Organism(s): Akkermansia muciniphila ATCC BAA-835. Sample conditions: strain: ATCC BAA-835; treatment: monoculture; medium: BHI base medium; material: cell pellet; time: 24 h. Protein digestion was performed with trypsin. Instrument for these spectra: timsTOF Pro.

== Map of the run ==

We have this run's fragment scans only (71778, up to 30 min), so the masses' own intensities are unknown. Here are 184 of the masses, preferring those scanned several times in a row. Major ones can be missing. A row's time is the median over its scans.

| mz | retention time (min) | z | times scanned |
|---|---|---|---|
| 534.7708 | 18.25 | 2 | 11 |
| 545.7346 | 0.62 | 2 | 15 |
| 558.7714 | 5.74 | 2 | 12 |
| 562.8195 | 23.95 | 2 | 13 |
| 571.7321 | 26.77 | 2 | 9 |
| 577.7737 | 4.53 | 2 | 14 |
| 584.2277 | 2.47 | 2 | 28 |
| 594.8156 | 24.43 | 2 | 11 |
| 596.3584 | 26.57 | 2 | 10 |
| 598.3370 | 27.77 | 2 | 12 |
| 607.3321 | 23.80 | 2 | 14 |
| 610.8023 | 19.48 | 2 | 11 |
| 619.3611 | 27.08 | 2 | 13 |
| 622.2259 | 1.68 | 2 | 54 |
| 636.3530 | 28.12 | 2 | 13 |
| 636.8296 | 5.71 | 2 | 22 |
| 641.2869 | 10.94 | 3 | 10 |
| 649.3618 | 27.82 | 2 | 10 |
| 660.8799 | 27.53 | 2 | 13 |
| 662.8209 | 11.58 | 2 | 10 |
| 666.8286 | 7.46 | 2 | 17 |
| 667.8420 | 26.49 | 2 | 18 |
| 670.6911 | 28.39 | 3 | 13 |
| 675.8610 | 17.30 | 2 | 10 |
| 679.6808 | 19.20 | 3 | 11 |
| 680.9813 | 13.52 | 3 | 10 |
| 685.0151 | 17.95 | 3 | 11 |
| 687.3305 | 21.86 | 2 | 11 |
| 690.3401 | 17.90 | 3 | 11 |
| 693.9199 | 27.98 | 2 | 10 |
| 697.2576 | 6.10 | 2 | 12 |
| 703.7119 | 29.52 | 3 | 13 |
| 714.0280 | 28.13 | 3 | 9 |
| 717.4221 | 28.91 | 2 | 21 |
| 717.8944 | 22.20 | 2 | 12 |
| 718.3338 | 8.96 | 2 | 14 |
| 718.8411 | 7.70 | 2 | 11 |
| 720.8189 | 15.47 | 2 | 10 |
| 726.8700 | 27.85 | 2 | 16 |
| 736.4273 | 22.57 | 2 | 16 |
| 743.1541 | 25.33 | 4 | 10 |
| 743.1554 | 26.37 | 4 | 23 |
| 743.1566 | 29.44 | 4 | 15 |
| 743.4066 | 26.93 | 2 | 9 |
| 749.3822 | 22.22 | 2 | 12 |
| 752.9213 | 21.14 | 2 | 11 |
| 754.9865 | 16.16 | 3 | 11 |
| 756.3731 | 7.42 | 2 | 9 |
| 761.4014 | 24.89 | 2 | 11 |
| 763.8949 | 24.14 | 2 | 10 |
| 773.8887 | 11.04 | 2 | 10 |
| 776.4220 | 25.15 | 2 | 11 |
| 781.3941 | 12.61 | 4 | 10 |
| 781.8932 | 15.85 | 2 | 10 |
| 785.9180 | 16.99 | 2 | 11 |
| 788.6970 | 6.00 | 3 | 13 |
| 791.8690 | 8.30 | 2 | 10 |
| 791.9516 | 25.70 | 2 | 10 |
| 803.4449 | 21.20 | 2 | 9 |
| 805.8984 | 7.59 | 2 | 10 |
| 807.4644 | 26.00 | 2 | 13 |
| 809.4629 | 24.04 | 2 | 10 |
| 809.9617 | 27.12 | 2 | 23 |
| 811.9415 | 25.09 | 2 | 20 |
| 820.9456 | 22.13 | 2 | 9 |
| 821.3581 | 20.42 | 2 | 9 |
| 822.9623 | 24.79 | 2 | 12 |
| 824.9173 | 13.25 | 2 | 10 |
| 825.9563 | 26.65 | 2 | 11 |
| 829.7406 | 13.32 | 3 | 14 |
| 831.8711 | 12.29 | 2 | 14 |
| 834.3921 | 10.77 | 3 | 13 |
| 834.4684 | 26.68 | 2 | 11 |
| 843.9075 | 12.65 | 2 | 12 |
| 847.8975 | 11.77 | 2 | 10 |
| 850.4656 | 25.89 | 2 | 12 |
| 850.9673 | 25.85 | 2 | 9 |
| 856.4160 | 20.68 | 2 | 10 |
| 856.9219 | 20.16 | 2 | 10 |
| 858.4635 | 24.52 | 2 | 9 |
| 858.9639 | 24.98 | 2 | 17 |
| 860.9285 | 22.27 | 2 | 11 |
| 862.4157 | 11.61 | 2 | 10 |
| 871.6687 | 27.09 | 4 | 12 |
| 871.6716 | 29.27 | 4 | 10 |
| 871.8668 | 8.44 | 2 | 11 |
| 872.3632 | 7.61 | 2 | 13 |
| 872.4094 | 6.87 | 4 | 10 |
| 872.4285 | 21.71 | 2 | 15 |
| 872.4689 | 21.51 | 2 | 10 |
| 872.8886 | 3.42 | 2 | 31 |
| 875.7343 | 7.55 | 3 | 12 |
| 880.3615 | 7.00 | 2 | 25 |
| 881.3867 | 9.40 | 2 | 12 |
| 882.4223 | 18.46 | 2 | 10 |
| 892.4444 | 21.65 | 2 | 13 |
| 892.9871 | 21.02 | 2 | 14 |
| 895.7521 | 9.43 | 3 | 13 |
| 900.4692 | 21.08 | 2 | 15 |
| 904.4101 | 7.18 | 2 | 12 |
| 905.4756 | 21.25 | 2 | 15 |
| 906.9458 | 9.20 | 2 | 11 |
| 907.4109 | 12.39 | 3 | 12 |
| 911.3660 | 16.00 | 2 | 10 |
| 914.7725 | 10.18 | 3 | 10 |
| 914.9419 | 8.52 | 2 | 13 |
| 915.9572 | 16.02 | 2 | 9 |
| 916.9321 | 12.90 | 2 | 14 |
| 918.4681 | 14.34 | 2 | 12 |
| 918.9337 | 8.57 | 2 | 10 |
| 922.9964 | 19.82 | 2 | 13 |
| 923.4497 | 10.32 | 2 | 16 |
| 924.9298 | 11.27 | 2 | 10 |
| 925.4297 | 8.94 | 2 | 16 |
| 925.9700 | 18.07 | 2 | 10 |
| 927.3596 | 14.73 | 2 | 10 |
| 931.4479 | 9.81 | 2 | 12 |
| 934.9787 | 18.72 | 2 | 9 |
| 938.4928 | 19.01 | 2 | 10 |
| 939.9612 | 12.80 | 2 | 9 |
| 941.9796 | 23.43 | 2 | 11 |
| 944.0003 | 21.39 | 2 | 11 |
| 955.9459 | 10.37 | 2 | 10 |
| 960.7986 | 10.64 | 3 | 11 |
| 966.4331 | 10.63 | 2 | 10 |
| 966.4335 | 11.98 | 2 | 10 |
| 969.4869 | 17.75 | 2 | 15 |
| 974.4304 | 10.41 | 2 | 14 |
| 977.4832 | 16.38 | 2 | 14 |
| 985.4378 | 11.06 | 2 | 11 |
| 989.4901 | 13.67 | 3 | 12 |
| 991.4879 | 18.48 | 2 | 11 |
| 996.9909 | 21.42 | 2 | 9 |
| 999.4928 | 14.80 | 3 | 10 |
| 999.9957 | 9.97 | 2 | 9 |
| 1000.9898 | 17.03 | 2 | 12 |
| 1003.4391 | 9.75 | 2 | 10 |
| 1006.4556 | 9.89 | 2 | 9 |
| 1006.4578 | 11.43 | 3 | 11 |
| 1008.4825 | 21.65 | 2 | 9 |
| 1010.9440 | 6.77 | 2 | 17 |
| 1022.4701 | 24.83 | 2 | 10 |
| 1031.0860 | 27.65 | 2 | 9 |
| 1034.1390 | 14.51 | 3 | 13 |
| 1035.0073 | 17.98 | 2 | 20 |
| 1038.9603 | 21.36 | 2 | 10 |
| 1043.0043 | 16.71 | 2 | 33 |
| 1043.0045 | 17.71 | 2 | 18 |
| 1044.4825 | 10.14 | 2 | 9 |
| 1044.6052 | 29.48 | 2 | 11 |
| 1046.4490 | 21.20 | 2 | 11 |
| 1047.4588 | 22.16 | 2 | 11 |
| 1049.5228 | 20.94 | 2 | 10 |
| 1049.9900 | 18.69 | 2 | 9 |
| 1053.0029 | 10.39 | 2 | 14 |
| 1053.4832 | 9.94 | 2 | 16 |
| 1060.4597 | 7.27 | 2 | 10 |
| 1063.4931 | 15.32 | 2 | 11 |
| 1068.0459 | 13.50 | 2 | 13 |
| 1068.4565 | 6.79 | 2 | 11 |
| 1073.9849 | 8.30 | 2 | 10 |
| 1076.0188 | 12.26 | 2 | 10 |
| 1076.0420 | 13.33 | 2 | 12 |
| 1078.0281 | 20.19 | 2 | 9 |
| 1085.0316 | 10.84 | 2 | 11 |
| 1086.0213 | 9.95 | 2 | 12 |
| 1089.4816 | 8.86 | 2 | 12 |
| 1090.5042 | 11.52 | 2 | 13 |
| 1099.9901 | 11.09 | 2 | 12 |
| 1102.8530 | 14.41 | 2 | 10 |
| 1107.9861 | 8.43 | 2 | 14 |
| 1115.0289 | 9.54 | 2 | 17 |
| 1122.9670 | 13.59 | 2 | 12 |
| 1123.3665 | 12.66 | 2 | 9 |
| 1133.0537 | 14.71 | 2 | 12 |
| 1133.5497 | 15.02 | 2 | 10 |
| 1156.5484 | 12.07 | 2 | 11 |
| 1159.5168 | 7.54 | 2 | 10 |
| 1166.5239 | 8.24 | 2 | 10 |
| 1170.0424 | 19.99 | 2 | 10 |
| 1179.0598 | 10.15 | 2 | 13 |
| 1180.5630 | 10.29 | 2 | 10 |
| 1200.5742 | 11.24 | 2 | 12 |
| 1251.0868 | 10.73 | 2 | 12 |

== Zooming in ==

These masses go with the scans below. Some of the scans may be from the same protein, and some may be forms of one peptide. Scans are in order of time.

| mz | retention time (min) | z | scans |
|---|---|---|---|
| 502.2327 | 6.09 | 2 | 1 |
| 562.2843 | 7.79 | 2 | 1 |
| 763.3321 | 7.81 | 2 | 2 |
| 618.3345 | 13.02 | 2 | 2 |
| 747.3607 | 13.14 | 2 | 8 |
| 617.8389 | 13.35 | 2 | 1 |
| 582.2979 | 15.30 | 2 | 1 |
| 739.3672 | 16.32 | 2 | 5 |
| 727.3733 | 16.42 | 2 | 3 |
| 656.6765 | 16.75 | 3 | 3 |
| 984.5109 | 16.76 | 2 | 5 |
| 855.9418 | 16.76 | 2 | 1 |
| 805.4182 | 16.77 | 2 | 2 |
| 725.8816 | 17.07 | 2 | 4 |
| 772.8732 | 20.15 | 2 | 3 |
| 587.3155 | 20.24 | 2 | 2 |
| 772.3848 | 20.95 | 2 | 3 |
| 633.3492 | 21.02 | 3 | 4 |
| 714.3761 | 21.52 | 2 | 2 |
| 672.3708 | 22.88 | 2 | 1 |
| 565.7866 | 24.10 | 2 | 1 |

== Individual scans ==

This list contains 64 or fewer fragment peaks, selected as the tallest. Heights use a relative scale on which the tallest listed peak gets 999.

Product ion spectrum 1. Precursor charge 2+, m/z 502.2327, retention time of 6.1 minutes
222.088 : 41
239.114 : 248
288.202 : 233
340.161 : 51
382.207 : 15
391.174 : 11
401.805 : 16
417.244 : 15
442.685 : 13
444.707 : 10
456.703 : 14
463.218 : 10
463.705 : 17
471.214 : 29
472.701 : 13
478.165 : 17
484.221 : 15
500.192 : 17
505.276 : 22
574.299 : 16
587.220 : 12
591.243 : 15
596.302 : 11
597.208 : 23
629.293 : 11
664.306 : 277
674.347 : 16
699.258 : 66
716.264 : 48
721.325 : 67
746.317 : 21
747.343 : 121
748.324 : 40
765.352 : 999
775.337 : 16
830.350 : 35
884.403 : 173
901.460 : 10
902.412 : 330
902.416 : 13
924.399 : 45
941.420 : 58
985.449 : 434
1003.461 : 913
Proposed peptides:
#1 THTC(cam)SELR | 0.99
Peak labels:
288.202,y2+
417.244,y3+
664.306,y5+
765.352,y6+
902.416,y7+
239.114,b2+
340.161,b3+
500.192,b4+
587.220,b5+
716.264,b6+
747.343,y6-H2O+
748.324,y6-NH3+
884.403,y7-H2O+
1003.461,p+

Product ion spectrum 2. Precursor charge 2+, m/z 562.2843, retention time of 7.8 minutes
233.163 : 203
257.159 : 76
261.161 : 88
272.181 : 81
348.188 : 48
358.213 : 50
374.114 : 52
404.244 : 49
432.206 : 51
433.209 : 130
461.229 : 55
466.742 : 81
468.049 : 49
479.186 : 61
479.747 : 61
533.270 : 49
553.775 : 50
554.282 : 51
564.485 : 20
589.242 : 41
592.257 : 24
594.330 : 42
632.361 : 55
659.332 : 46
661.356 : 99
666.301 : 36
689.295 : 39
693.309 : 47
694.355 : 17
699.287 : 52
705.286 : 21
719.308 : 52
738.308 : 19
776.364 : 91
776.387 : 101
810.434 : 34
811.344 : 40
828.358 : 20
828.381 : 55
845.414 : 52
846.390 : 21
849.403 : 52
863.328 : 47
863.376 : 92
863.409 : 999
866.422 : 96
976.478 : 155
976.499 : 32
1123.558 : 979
Proposed peptides:
#1 FLSDEEKQK | 0.99
Peak labels:
661.356,y5+
776.387,y6+
863.409,y7+
432.206,y7++
976.499,y8+
261.161,b2+
348.188,b3+
592.257,b5+
849.403,b7+
845.414,y7-H2O+
846.390,y7-NH3+
479.747,y8-H2O++
233.163,a2+
553.775,p-NH3++
554.282,p-NH3++ isotope

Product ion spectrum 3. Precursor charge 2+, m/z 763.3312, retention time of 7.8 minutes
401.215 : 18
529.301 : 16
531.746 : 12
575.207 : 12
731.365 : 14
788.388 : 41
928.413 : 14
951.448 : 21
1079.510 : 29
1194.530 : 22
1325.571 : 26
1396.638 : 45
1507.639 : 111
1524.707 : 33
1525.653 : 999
Proposed peptides:
#1 EAMDQYGSDKPER | 0.99
Peak labels:
401.215,y3+
529.301,y4+
731.365,y6+
788.388,y7+
951.448,y8+
1079.510,y9+
1194.530,y10+
1325.571,y11+
575.207,b5+
531.746,y9-NH3++
1525.653,p+

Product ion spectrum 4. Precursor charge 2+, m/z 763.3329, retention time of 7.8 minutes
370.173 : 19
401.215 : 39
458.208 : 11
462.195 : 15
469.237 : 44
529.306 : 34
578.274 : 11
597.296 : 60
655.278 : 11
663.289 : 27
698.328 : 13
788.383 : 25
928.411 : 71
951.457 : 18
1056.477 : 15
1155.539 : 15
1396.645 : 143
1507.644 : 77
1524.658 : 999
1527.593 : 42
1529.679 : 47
The same precursor as scan 3 and at about the same time. The peaks in common include that scan's y3+, y4+, y7+ and y8+.
Proposed peptides:
#1 EAMDQYGSDKPER | 0.90
Peak labels:
401.215,y3+
529.306,y4+
788.383,y7+
951.457,y8+
663.289,y11++

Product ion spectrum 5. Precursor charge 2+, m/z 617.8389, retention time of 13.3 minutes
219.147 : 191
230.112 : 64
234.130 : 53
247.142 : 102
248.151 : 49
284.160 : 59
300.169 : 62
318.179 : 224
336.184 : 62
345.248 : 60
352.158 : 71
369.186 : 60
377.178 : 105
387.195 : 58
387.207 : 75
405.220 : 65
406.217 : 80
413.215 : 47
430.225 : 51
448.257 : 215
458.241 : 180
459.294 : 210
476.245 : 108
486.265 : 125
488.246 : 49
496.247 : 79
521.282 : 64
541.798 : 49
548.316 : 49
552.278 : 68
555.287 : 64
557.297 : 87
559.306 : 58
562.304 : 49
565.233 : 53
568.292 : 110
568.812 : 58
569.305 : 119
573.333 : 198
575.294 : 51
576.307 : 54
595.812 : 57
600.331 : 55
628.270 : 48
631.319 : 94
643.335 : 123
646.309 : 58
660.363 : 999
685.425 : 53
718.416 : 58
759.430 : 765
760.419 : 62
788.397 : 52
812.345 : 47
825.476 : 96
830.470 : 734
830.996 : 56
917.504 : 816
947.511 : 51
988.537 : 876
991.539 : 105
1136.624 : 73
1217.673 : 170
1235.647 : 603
Proposed peptides:
#1 VFASAVSNGGVVK | 0.99
Peak labels:
345.248,y3+
459.294,y5+
573.333,y6+
660.363,y7+
759.430,y8+
830.470,y9+
917.504,y10+
988.537,y11+
247.142,b2+
318.179,b3+
476.245,b5+
643.335,y7-NH3+
486.265,y11-NH3++
559.306,y12-H2O++
300.169,b3-H2O+
387.207,b4-H2O+
458.241,b5-H2O+
219.147,a2+
448.257,a5+
230.112,ASA internal
377.178,FASA internal

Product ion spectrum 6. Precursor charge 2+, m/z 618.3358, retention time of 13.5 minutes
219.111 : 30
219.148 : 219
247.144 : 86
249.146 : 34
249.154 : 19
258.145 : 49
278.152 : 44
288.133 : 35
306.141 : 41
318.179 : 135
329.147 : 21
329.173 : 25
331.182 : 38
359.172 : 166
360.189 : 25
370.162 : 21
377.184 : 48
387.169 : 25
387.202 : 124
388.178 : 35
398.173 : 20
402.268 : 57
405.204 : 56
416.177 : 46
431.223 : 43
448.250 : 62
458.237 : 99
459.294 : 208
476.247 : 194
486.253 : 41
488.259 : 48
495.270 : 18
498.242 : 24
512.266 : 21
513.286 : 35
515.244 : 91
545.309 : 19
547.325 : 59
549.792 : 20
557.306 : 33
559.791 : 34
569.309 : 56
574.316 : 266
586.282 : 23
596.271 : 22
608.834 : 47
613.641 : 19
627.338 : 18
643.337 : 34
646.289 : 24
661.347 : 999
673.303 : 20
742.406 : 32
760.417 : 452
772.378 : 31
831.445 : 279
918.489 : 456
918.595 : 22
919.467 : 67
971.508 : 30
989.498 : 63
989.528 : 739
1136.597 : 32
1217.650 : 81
Relative to scan 5, the neutral mass is about 0.99 Da heavier. Shared peaks include that scan's b2+, b3+, b5+ and y5+. Shifted by that mass: that scan's y6+ to 574.316, y7+ to 661.347, y8+ to 760.417, y9+ to 831.445, y10+ to 918.489.
Proposed peptides:
#1 VFASAVSN(deam)GGVVK | 0.99
Peak labels:
402.268,y4+
459.294,y5+
574.316,y6+
661.347,y7+
331.182,y7++
760.417,y8+
831.445,y9+
918.489,y10+
989.528,y11+
495.270,y11++
1136.597,y12+
247.144,b2+
318.179,b3+
476.247,b5+
643.337,y7-H2O+
742.406,y8-H2O+
971.508,y11-H2O+
486.253,y11-H2O++
559.791,y12-H2O++
387.202,b4-H2O+
458.237,b5-H2O+
557.306,b6-H2O+
219.148,a2+
219.111,FA internal
258.145,SAV internal
329.147,N(deam)GGV internal
377.184,FASA internal

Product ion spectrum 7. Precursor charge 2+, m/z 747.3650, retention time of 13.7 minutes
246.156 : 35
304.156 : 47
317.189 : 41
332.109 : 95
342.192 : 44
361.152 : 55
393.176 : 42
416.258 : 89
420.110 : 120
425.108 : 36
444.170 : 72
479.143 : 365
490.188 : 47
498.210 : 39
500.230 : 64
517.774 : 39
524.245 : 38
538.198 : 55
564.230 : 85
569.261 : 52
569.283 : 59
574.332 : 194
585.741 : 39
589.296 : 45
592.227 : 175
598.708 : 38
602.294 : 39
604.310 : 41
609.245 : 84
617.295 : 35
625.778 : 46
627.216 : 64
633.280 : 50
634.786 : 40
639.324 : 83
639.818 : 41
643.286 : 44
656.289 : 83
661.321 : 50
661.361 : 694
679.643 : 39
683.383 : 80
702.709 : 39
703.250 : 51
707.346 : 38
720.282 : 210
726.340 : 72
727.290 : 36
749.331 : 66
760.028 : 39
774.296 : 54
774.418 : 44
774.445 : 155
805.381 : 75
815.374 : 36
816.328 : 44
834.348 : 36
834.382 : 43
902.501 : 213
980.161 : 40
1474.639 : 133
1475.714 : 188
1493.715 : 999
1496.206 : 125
Proposed peptides:
#1 SEDM(ox)IQISGTVAAR | 0.99
Peak labels:
246.156,y2+
317.189,y3+
416.258,y4+
574.332,y6+
661.361,y7+
774.445,y8+
902.501,y9+
639.324,y12++
332.109,b3+
479.143,b4+
592.227,b5+
720.282,b6+
656.289,b6-CH4SO+
703.250,b6-NH3+
815.374,b7-H2O+
564.230,a5+
1493.715,p+

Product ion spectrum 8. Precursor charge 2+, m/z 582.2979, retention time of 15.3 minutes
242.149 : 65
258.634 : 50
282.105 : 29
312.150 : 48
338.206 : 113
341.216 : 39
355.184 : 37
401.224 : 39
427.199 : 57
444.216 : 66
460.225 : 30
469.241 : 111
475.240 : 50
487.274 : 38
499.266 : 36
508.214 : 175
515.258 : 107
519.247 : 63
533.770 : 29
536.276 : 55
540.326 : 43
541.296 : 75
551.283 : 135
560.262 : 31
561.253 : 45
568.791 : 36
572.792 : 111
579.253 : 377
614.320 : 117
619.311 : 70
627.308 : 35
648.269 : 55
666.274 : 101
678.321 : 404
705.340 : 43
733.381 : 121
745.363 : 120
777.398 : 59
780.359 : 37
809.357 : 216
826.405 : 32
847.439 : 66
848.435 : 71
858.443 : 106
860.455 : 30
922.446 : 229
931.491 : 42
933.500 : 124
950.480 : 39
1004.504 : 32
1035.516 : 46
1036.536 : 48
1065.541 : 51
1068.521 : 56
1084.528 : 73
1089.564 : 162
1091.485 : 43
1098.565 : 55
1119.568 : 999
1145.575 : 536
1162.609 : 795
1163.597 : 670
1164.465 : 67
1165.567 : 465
Proposed peptides:
#1 QLLMVAGM(ox)ER | 0.99
Peak labels:
508.214,y4+
579.253,y5+
678.321,y6+
809.357,y7+
922.446,y8+
1035.516,y9+
242.149,b2+
444.216,y4-CH4SO+
515.258,y5-CH4SO+
614.320,y6-CH4SO+
745.363,y7-CH4SO+
858.443,y8-CH4SO+
338.206,b3-NH3+
469.241,b4-NH3+

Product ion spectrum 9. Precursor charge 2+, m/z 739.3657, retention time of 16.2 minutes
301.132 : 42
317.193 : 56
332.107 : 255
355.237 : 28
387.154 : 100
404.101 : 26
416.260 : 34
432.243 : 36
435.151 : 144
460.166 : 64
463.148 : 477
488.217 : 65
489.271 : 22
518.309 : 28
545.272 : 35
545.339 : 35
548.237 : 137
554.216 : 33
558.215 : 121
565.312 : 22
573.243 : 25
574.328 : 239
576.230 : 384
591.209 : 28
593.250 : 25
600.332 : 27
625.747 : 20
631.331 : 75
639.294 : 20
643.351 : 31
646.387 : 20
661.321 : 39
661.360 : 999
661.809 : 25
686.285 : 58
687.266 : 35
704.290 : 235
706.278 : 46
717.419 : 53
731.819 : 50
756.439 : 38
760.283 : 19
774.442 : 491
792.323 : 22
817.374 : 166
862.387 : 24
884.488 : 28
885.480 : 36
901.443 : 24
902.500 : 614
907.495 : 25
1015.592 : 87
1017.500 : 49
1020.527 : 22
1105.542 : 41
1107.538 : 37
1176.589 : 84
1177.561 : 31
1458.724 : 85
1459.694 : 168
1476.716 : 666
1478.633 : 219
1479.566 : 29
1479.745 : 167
Compared with scan 7, this peptide measures about 16.00 Da lighter. Shared peaks include scan 7's b3+, y3+, y4+, y6+, y7+, y8+ and y9+. Moved by the same mass, divided by the ion's charge: that scan's b4+ to 463.148, b5+ to 576.230, b6+ to 704.290, y12++ to 631.331.
Proposed peptides:
#1 SEDMIQISGTVAAR | 0.99
Peak labels:
317.193,y3+
416.260,y4+
574.328,y6+
661.360,y7+
774.442,y8+
902.500,y9+
1015.592,y10+
631.331,y12++
332.107,b3+
463.148,b4+
576.230,b5+
704.290,b6+
817.374,b7+
643.351,y7-H2O+
756.439,y8-H2O+
884.488,y9-H2O+
885.480,y9-NH3+
558.215,b5-H2O+
686.285,b6-H2O+
687.266,b6-NH3+
435.151,a4+
548.237,a5+
488.217,DMIQ internal
Probable co-eluting peptide: GGWASDDAATLTGVR (2+), giving y5+ 545.339, y6+ 646.387, y7+ 717.419, b8+ 760.283, y11+ 1105.542, y12+ 1176.589

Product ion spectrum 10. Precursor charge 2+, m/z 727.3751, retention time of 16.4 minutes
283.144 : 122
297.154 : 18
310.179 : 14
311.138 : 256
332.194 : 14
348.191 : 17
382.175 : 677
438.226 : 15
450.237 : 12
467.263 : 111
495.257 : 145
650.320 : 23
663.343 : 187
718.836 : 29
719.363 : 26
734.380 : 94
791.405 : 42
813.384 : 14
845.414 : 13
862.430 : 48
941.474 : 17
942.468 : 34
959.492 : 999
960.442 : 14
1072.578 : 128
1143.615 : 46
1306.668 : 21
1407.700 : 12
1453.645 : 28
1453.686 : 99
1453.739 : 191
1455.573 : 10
Proposed peptides:
#1 FYALPQAPQQYK | 0.99
Peak labels:
310.179,y2+
438.226,y3+
663.343,y5+
734.380,y6+
862.430,y7+
959.492,y8+
1072.578,y9+
1143.615,y10+
1306.668,y11+
311.138,b2+
382.175,b3+
495.257,b4+
791.405,b7+
845.414,y7-NH3+
942.468,y8-NH3+
283.144,a2+
467.263,a4+
1453.739,p+
297.154,PQA internal
348.191,YAL internal
650.320,PQAPQQ internal

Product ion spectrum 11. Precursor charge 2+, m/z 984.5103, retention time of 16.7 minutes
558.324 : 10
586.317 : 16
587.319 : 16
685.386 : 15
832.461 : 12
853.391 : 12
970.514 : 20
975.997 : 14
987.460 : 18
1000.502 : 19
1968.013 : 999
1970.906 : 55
Proposed peptides:
#1 SGITQVVFHPEVNQDVAK | 0.60
Peak labels:
586.317,b6+
685.386,b7+
832.461,b8+
558.324,a6+
975.997,p-NH3++
1968.013,p+

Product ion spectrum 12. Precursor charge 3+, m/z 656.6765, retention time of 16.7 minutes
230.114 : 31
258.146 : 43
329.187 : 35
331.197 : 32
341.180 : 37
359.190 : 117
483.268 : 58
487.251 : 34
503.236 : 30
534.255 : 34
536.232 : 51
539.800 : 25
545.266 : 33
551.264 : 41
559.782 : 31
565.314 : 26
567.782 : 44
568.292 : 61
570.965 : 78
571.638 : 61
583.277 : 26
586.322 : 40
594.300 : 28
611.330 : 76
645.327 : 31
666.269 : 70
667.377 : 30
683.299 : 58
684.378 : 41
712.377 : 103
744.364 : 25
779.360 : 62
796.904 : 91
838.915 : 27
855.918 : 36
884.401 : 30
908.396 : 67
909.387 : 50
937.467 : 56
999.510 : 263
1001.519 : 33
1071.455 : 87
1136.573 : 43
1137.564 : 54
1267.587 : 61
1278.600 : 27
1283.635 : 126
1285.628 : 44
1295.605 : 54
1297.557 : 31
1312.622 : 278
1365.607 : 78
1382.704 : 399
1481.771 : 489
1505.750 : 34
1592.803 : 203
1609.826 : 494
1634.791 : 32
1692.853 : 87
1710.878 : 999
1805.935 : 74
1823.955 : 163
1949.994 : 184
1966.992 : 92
Proposed peptides:
#1 SGITQVVFHPEVNQDVAK | 0.90
Peak labels:
999.510,y9+
1136.573,y10+
1283.635,y11+
1382.704,y12+
1481.771,y13+
1609.826,y14+
1710.878,y15+
570.965,y15+++
1823.955,y16+
258.146,b3+
359.190,b4+
487.251,b5+
586.322,b6+
559.782,y10-H2O++
1592.803,y14-NH3+
796.904,y14-NH3++
1692.853,y15-H2O+
1805.935,y16-H2O+
341.180,b4-H2O+
667.377,b7-H2O+
1634.791,b15-NH3+
331.197,a4+
230.114,TQ internal
483.268,VVFH internal
683.299,PEVNQD internal
Probable co-eluting peptide: AAVYELEC(cam)AMR (2+), giving b5+ 534.255, y5+ 666.269, y7+ 908.396, y8+ 1071.455

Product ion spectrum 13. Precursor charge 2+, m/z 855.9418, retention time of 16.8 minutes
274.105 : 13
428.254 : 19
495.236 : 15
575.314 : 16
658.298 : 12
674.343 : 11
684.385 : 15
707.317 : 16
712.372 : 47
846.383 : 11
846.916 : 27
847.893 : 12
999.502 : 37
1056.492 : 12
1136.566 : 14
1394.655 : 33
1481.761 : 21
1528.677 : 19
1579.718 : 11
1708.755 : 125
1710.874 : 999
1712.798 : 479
Against scan 12, this peptide measures about 257.14 Da lighter. Shared peaks include that scan's y9+, y10+ and y13+.
Proposed peptides:
#1 TQVVFHPEVNQDVAK | 0.90
Peak labels:
674.343,y6+
999.502,y9+
1136.566,y10+
1481.761,y13+
428.254,b4+
575.314,b5+
712.372,b6+
1394.655,b12+
1710.874,p+

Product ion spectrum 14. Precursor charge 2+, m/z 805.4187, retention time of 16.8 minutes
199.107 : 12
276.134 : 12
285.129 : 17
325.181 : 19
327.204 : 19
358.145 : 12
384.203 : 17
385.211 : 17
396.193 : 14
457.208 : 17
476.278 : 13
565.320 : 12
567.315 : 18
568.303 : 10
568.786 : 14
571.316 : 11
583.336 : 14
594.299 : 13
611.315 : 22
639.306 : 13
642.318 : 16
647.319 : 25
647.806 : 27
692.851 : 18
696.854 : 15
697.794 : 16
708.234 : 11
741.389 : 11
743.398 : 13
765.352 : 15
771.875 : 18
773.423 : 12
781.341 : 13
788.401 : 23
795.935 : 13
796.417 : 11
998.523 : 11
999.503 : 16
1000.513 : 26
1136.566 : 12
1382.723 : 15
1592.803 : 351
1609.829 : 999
Relative to scan 13, the neutral mass is about 101.05 Da lighter. Shared peaks include scan 13's y9+ and y10+. Moved by the same mass: that scan's b4+ to 327.204 (b3+ here).
Proposed peptides:
#1 QVVFHPEVNQDVAK | 0.90
Peak labels:
773.423,y7+
999.503,y9+
1136.566,y10+
568.786,y10++
642.318,y11++
1382.723,y12+
741.389,y13++
327.204,b3+
647.319,b11++
696.854,b12++
594.299,b5-NH3+
796.417,p-H2O++
1609.829,p+

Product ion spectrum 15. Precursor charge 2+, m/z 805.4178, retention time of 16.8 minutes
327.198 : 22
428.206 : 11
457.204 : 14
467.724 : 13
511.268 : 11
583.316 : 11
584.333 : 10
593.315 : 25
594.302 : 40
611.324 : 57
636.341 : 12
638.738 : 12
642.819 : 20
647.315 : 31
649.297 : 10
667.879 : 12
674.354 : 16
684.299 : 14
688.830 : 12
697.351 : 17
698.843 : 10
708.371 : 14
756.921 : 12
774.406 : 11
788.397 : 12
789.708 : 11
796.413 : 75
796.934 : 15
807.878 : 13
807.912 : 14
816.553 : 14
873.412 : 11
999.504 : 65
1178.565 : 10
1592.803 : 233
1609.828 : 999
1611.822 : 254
The same precursor as scan 14 and at about the same time. Recurring here: scan 14's b3+, b11++ and y9+.
Proposed peptides:
#1 QVVFHPEVNQDVAK | 0.85
Peak labels:
674.354,y6+
999.504,y9+
327.198,b3+
611.324,b5+
708.371,b6+
1178.565,b10+
647.315,b11++
593.315,b5-H2O+
594.302,b5-NH3+
796.413,p-H2O++
1609.828,p+

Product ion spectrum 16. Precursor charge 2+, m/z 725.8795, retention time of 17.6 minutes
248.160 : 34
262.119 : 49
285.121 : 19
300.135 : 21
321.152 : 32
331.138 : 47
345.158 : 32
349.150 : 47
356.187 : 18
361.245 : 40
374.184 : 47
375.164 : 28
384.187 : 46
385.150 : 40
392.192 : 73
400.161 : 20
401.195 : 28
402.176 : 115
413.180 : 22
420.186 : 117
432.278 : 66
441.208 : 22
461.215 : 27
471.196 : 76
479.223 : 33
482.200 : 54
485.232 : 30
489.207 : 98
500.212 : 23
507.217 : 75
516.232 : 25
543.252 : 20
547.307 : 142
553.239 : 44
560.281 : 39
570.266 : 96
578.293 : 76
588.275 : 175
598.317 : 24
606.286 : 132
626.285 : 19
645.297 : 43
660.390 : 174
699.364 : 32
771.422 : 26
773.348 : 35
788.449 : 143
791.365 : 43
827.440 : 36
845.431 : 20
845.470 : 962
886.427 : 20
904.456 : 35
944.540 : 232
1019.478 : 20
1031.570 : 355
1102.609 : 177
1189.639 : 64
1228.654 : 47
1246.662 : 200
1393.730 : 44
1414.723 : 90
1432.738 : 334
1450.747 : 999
Proposed peptides:
#1 GFGSASVGQIDALTK | 0.99
Peak labels:
248.160,y2+
361.245,y3+
432.278,y4+
547.307,y5+
660.390,y6+
788.449,y7+
845.470,y8+
944.540,y9+
1031.570,y10+
1102.609,y11+
1189.639,y12+
1246.662,y13+
1393.730,y14+
262.119,b3+
349.150,b4+
420.186,b5+
507.217,b6+
606.286,b7+
791.365,b9+
904.456,b10+
1019.478,b11+
771.422,y7-NH3+
1228.654,y13-H2O+
331.138,b4-H2O+
402.176,b5-H2O+
489.207,b6-H2O+
588.275,b7-H2O+
645.297,b8-H2O+
773.348,b9-H2O+
321.152,a4+
392.192,a5+
479.223,a6+
578.293,a7+
1450.747,p+

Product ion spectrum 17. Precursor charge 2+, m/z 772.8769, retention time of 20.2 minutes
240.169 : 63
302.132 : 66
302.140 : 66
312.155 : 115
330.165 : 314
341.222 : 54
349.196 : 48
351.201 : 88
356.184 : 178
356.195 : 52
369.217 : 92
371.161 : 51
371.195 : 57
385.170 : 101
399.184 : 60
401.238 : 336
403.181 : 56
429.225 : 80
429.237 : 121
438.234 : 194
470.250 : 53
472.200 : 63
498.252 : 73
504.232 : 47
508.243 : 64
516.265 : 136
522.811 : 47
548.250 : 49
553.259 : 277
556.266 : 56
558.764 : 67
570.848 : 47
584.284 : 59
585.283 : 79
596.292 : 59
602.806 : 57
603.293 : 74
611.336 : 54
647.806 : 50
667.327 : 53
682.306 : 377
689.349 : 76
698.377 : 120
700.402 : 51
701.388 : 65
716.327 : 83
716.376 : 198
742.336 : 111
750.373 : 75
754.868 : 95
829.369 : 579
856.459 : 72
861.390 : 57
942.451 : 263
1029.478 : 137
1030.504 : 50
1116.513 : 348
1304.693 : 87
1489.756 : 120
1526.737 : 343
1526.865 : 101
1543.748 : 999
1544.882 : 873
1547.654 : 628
Proposed peptides:
#1 LTDVSSIFEN(deam)SGFK | 0.99
Peak labels:
351.201,y3+
438.234,y4+
553.259,y5+
682.306,y6+
829.369,y7+
942.451,y8+
1029.478,y9+
1116.513,y10+
558.764,y10++
716.327,y13++
330.165,b3+
429.237,b4+
516.265,b5+
603.293,b6+
716.376,b7+
312.155,b3-H2O+
498.252,b5-H2O+
585.283,b6-H2O+
698.377,b7-H2O+
401.238,a4+
302.132,DVS internal
403.181,TDVS internal

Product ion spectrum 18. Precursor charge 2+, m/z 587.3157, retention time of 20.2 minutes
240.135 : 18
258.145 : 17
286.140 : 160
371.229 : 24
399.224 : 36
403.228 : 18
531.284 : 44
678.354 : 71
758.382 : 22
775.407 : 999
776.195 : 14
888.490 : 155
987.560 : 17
Proposed peptides:
#1 ADVLPFQLDR | 0.99
Peak labels:
403.228,y3+
531.284,y4+
678.354,y5+
775.407,y6+
888.490,y7+
987.560,y8+
286.140,b3+
399.224,b4+
758.382,y6-NH3+
258.145,a3+
371.229,a4+

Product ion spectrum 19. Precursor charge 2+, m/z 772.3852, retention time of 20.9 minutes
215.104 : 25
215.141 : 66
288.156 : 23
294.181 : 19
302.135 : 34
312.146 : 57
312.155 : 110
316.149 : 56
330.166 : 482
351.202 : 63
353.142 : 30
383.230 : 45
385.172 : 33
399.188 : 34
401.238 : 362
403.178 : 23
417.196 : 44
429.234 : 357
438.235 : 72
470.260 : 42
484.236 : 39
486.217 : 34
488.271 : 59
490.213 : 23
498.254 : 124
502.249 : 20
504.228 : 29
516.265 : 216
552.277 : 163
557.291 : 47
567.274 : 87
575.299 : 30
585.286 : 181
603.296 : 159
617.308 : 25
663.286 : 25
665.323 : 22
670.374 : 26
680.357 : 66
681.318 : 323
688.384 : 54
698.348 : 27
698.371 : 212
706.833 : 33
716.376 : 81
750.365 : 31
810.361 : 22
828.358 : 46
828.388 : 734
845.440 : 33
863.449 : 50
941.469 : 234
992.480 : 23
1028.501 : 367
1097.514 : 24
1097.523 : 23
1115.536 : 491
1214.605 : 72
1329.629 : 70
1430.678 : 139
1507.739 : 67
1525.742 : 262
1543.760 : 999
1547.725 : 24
Compared with scan 17, the neutral mass is about 0.98 Da lighter. Recurring here: scan 17's b3+, b4+, b5+, b6+, b7+, y3+ and y4+. Moved by the same mass: that scan's y5+ to 552.277, y6+ to 681.318, y7+ to 828.388, y8+ to 941.469, y9+ to 1028.501.
Proposed peptides:
#1 LTDVSSIFENSGFK | 0.99
Peak labels:
294.181,y2+
351.202,y3+
438.235,y4+
552.277,y5+
681.318,y6+
828.388,y7+
941.469,y8+
1028.501,y9+
1115.536,y10+
1214.605,y11+
1329.629,y12+
665.323,y12++
1430.678,y13+
215.141,b2+
330.166,b3+
429.234,b4+
516.265,b5+
603.296,b6+
716.376,b7+
863.449,b8+
1097.523,y10-H2O+
706.833,y13-H2O++
312.155,b3-H2O+
498.254,b5-H2O+
585.286,b6-H2O+
698.371,b7-H2O+
845.440,b8-H2O+
401.238,a4+
488.271,a5+
575.299,a6+
688.384,a7+
1543.760,p+
215.104,DV internal
288.156,SSI internal
302.135,DVS internal
316.149,TDV internal

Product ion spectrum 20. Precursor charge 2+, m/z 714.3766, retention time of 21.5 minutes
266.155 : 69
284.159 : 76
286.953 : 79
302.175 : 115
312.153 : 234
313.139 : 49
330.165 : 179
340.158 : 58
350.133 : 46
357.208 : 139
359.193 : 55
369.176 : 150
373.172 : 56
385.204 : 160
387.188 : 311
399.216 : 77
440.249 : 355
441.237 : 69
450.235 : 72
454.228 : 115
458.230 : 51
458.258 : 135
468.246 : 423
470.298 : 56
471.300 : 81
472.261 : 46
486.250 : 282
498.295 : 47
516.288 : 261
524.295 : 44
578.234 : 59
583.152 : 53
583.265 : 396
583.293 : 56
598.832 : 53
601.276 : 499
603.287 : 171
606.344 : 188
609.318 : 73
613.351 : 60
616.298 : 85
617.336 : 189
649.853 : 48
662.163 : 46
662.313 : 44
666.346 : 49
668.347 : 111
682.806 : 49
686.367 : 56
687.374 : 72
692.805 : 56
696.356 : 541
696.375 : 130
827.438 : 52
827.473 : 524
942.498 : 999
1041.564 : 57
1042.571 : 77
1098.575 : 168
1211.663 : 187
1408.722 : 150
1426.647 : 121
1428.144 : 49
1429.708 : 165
Proposed peptides:
#1 ESLGVDIPTPFPR | 0.99
Peak labels:
516.288,y4+
617.336,y5+
827.473,y7+
942.498,y8+
1041.564,y9+
1098.575,y10+
1211.663,y11+
606.344,y11++
649.853,y12++
330.165,b3+
387.188,b4+
486.250,b5+
601.276,b6+
696.375,y6-H2O+
312.153,b3-H2O+
369.176,b4-H2O+
468.246,b5-H2O+
583.265,b6-H2O+
696.356,b7-H2O+
302.175,a3+
458.258,a5+
357.208,SLGV internal
385.204,LGVD internal

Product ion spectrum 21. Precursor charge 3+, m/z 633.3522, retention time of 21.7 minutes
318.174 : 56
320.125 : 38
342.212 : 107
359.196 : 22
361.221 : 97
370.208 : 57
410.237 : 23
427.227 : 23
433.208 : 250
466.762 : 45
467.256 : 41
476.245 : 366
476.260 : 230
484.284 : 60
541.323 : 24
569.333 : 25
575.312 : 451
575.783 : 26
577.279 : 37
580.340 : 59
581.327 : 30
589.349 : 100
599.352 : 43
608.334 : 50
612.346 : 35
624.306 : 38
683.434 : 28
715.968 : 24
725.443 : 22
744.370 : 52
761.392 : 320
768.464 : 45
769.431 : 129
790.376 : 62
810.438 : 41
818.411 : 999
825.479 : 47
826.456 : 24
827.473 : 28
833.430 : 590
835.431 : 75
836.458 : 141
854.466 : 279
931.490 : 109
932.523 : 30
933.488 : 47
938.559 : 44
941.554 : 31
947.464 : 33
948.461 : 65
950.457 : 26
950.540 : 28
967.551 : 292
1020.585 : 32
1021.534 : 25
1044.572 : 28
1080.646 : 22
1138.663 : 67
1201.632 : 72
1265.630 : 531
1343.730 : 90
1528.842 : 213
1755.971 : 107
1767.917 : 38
Proposed peptides:
#1 AANIGKPTTLIGWVDSVR | 0.99
Peak labels:
361.221,y3+
476.245,y4+
575.312,y5+
761.392,y6+
818.411,y7+
931.490,y8+
1044.572,y9+
1343.730,y12+
1528.842,y14+
1755.971,y16+
370.208,b4+
427.227,b5+
854.466,b9+
967.551,b10+
484.284,b10++
1080.646,b11+
569.333,b12++
769.431,b15++
744.370,y6-NH3+
318.174,b7-NH3++
836.458,b9-H2O+
950.540,b10-NH3+
342.212,a4+
Probable co-eluting peptide: IGFDPM(ox)LPGFR (2+), giving b4+ 433.208, y4+ 476.260, b7+ 790.376, y7+ 833.430, y8+ 948.461

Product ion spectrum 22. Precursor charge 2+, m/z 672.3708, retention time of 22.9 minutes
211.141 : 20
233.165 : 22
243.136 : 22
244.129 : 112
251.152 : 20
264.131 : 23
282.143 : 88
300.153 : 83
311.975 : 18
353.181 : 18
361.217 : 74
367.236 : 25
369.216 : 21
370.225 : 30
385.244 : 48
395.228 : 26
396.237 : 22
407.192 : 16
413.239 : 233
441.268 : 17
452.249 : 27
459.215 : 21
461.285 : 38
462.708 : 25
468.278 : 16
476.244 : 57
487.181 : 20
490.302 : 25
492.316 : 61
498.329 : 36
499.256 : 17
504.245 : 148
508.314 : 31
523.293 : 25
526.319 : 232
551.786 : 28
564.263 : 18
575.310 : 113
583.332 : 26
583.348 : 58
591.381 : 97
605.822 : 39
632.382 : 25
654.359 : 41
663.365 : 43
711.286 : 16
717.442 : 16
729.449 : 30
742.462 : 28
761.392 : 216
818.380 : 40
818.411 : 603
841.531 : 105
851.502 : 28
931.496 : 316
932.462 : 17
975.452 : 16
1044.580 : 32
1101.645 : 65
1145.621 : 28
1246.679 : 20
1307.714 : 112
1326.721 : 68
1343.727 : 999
Against scan 21, this peptide measures about 554.31 Da lighter. Recurring here: that scan's y3+, y4+, y5+, y6+, y7+, y8+ and y9+. Moved by the same mass: that scan's b9+ to 300.153 (b3+ here), b10+ to 413.239 (b4+ here).
Proposed peptides:
#1 PTTLIGWVDSVR | 0.99
Peak labels:
361.217,y3+
476.244,y4+
575.310,y5+
761.392,y6+
818.411,y7+
931.496,y8+
1044.580,y9+
1145.621,y10+
1246.679,y11+
300.153,b3+
413.239,b4+
526.319,b5+
583.348,b6+
459.215,y4-NH3+
282.143,b3-H2O+
395.228,b4-H2O+
508.314,b5-H2O+
385.244,a4+
498.329,a5+
663.365,p-H2O++
1343.727,p+

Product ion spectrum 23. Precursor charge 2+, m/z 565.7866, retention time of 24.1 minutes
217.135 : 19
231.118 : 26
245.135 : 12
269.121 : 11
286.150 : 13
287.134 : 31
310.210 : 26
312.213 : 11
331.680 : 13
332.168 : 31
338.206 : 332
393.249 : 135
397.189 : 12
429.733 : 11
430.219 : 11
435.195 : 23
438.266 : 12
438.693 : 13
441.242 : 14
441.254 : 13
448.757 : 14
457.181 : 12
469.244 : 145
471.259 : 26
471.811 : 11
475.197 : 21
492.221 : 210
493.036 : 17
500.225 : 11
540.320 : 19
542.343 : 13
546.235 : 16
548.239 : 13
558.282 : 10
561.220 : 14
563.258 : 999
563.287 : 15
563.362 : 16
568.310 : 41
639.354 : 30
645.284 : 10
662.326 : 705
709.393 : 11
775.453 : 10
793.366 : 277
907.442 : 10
Proposed peptides:
#1 (pyro)-QLLMVAGMER | 0.99
Peak labels:
435.195,y3+
492.221,y4+
563.258,y5+
662.326,y6+
793.366,y7+
397.189,y7++
338.206,b3+
469.244,b4+
568.310,b5+
639.354,b6+
286.150,y2-H2O+
287.134,y2-NH3+
475.197,y4-NH3+
546.235,y5-NH3+
310.210,a3+
441.254,a4+
540.320,a5+

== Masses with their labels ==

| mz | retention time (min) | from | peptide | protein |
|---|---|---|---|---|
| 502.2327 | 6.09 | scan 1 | THTC(cam)SELR | aspS |
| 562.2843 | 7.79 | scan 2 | FLSDEEKQK | aspS |
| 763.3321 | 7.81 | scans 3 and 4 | EAMDQYGSDKPER | aspS |
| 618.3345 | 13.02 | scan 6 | VFASAVSN(deam)GGVVK | aspS |
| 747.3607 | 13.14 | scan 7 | SEDM(ox)IQISGTVAAR | aspS |
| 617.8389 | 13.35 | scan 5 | VFASAVSNGGVVK | aspS |
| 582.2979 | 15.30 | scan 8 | QLLMVAGM(ox)ER | aspS |
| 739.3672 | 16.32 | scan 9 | SEDMIQISGTVAAR | aspS |
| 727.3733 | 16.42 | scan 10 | FYALPQAPQQYK | aspS |
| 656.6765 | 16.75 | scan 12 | SGITQVVFHPEVNQDVAK | aspS |
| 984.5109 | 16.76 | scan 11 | SGITQVVFHPEVNQDVAK (uncertain) | aspS, if the peptide is right |
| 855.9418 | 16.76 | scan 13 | TQVVFHPEVNQDVAK | aspS |
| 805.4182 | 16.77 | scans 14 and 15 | QVVFHPEVNQDVAK | aspS |
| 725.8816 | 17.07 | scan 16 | GFGSASVGQIDALTK | aspS |
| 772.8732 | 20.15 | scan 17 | LTDVSSIFEN(deam)SGFK | aspS |
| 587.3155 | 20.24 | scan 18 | ADVLPFQLDR | aspS |
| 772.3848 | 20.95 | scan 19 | LTDVSSIFENSGFK | aspS |
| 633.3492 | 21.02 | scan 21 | AANIGKPTTLIGWVDSVR | aspS |
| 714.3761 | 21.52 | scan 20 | ESLGVDIPTPFPR | aspS |
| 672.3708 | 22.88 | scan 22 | PTTLIGWVDSVR | aspS |
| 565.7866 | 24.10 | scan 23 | (pyro)-QLLMVAGMER | aspS |

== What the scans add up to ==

- Scans 1, 2, 3, 4, 5, 6, 7, 8, 9, 10, 12, 13, 14, 15, 16, 17, 18, 19, 20, 21, 22 and 23: 16 peptides of Aspartate--tRNA(Asp/Asn) ligase (aspS, B2UKU7). These scans cover residues 6-31, 45-62, 69-82, 113-122, 196-217, 267-279, 284-296, 302-328, 334-348 and 375-383 of its 597 residues. Scan 11 may belong here too.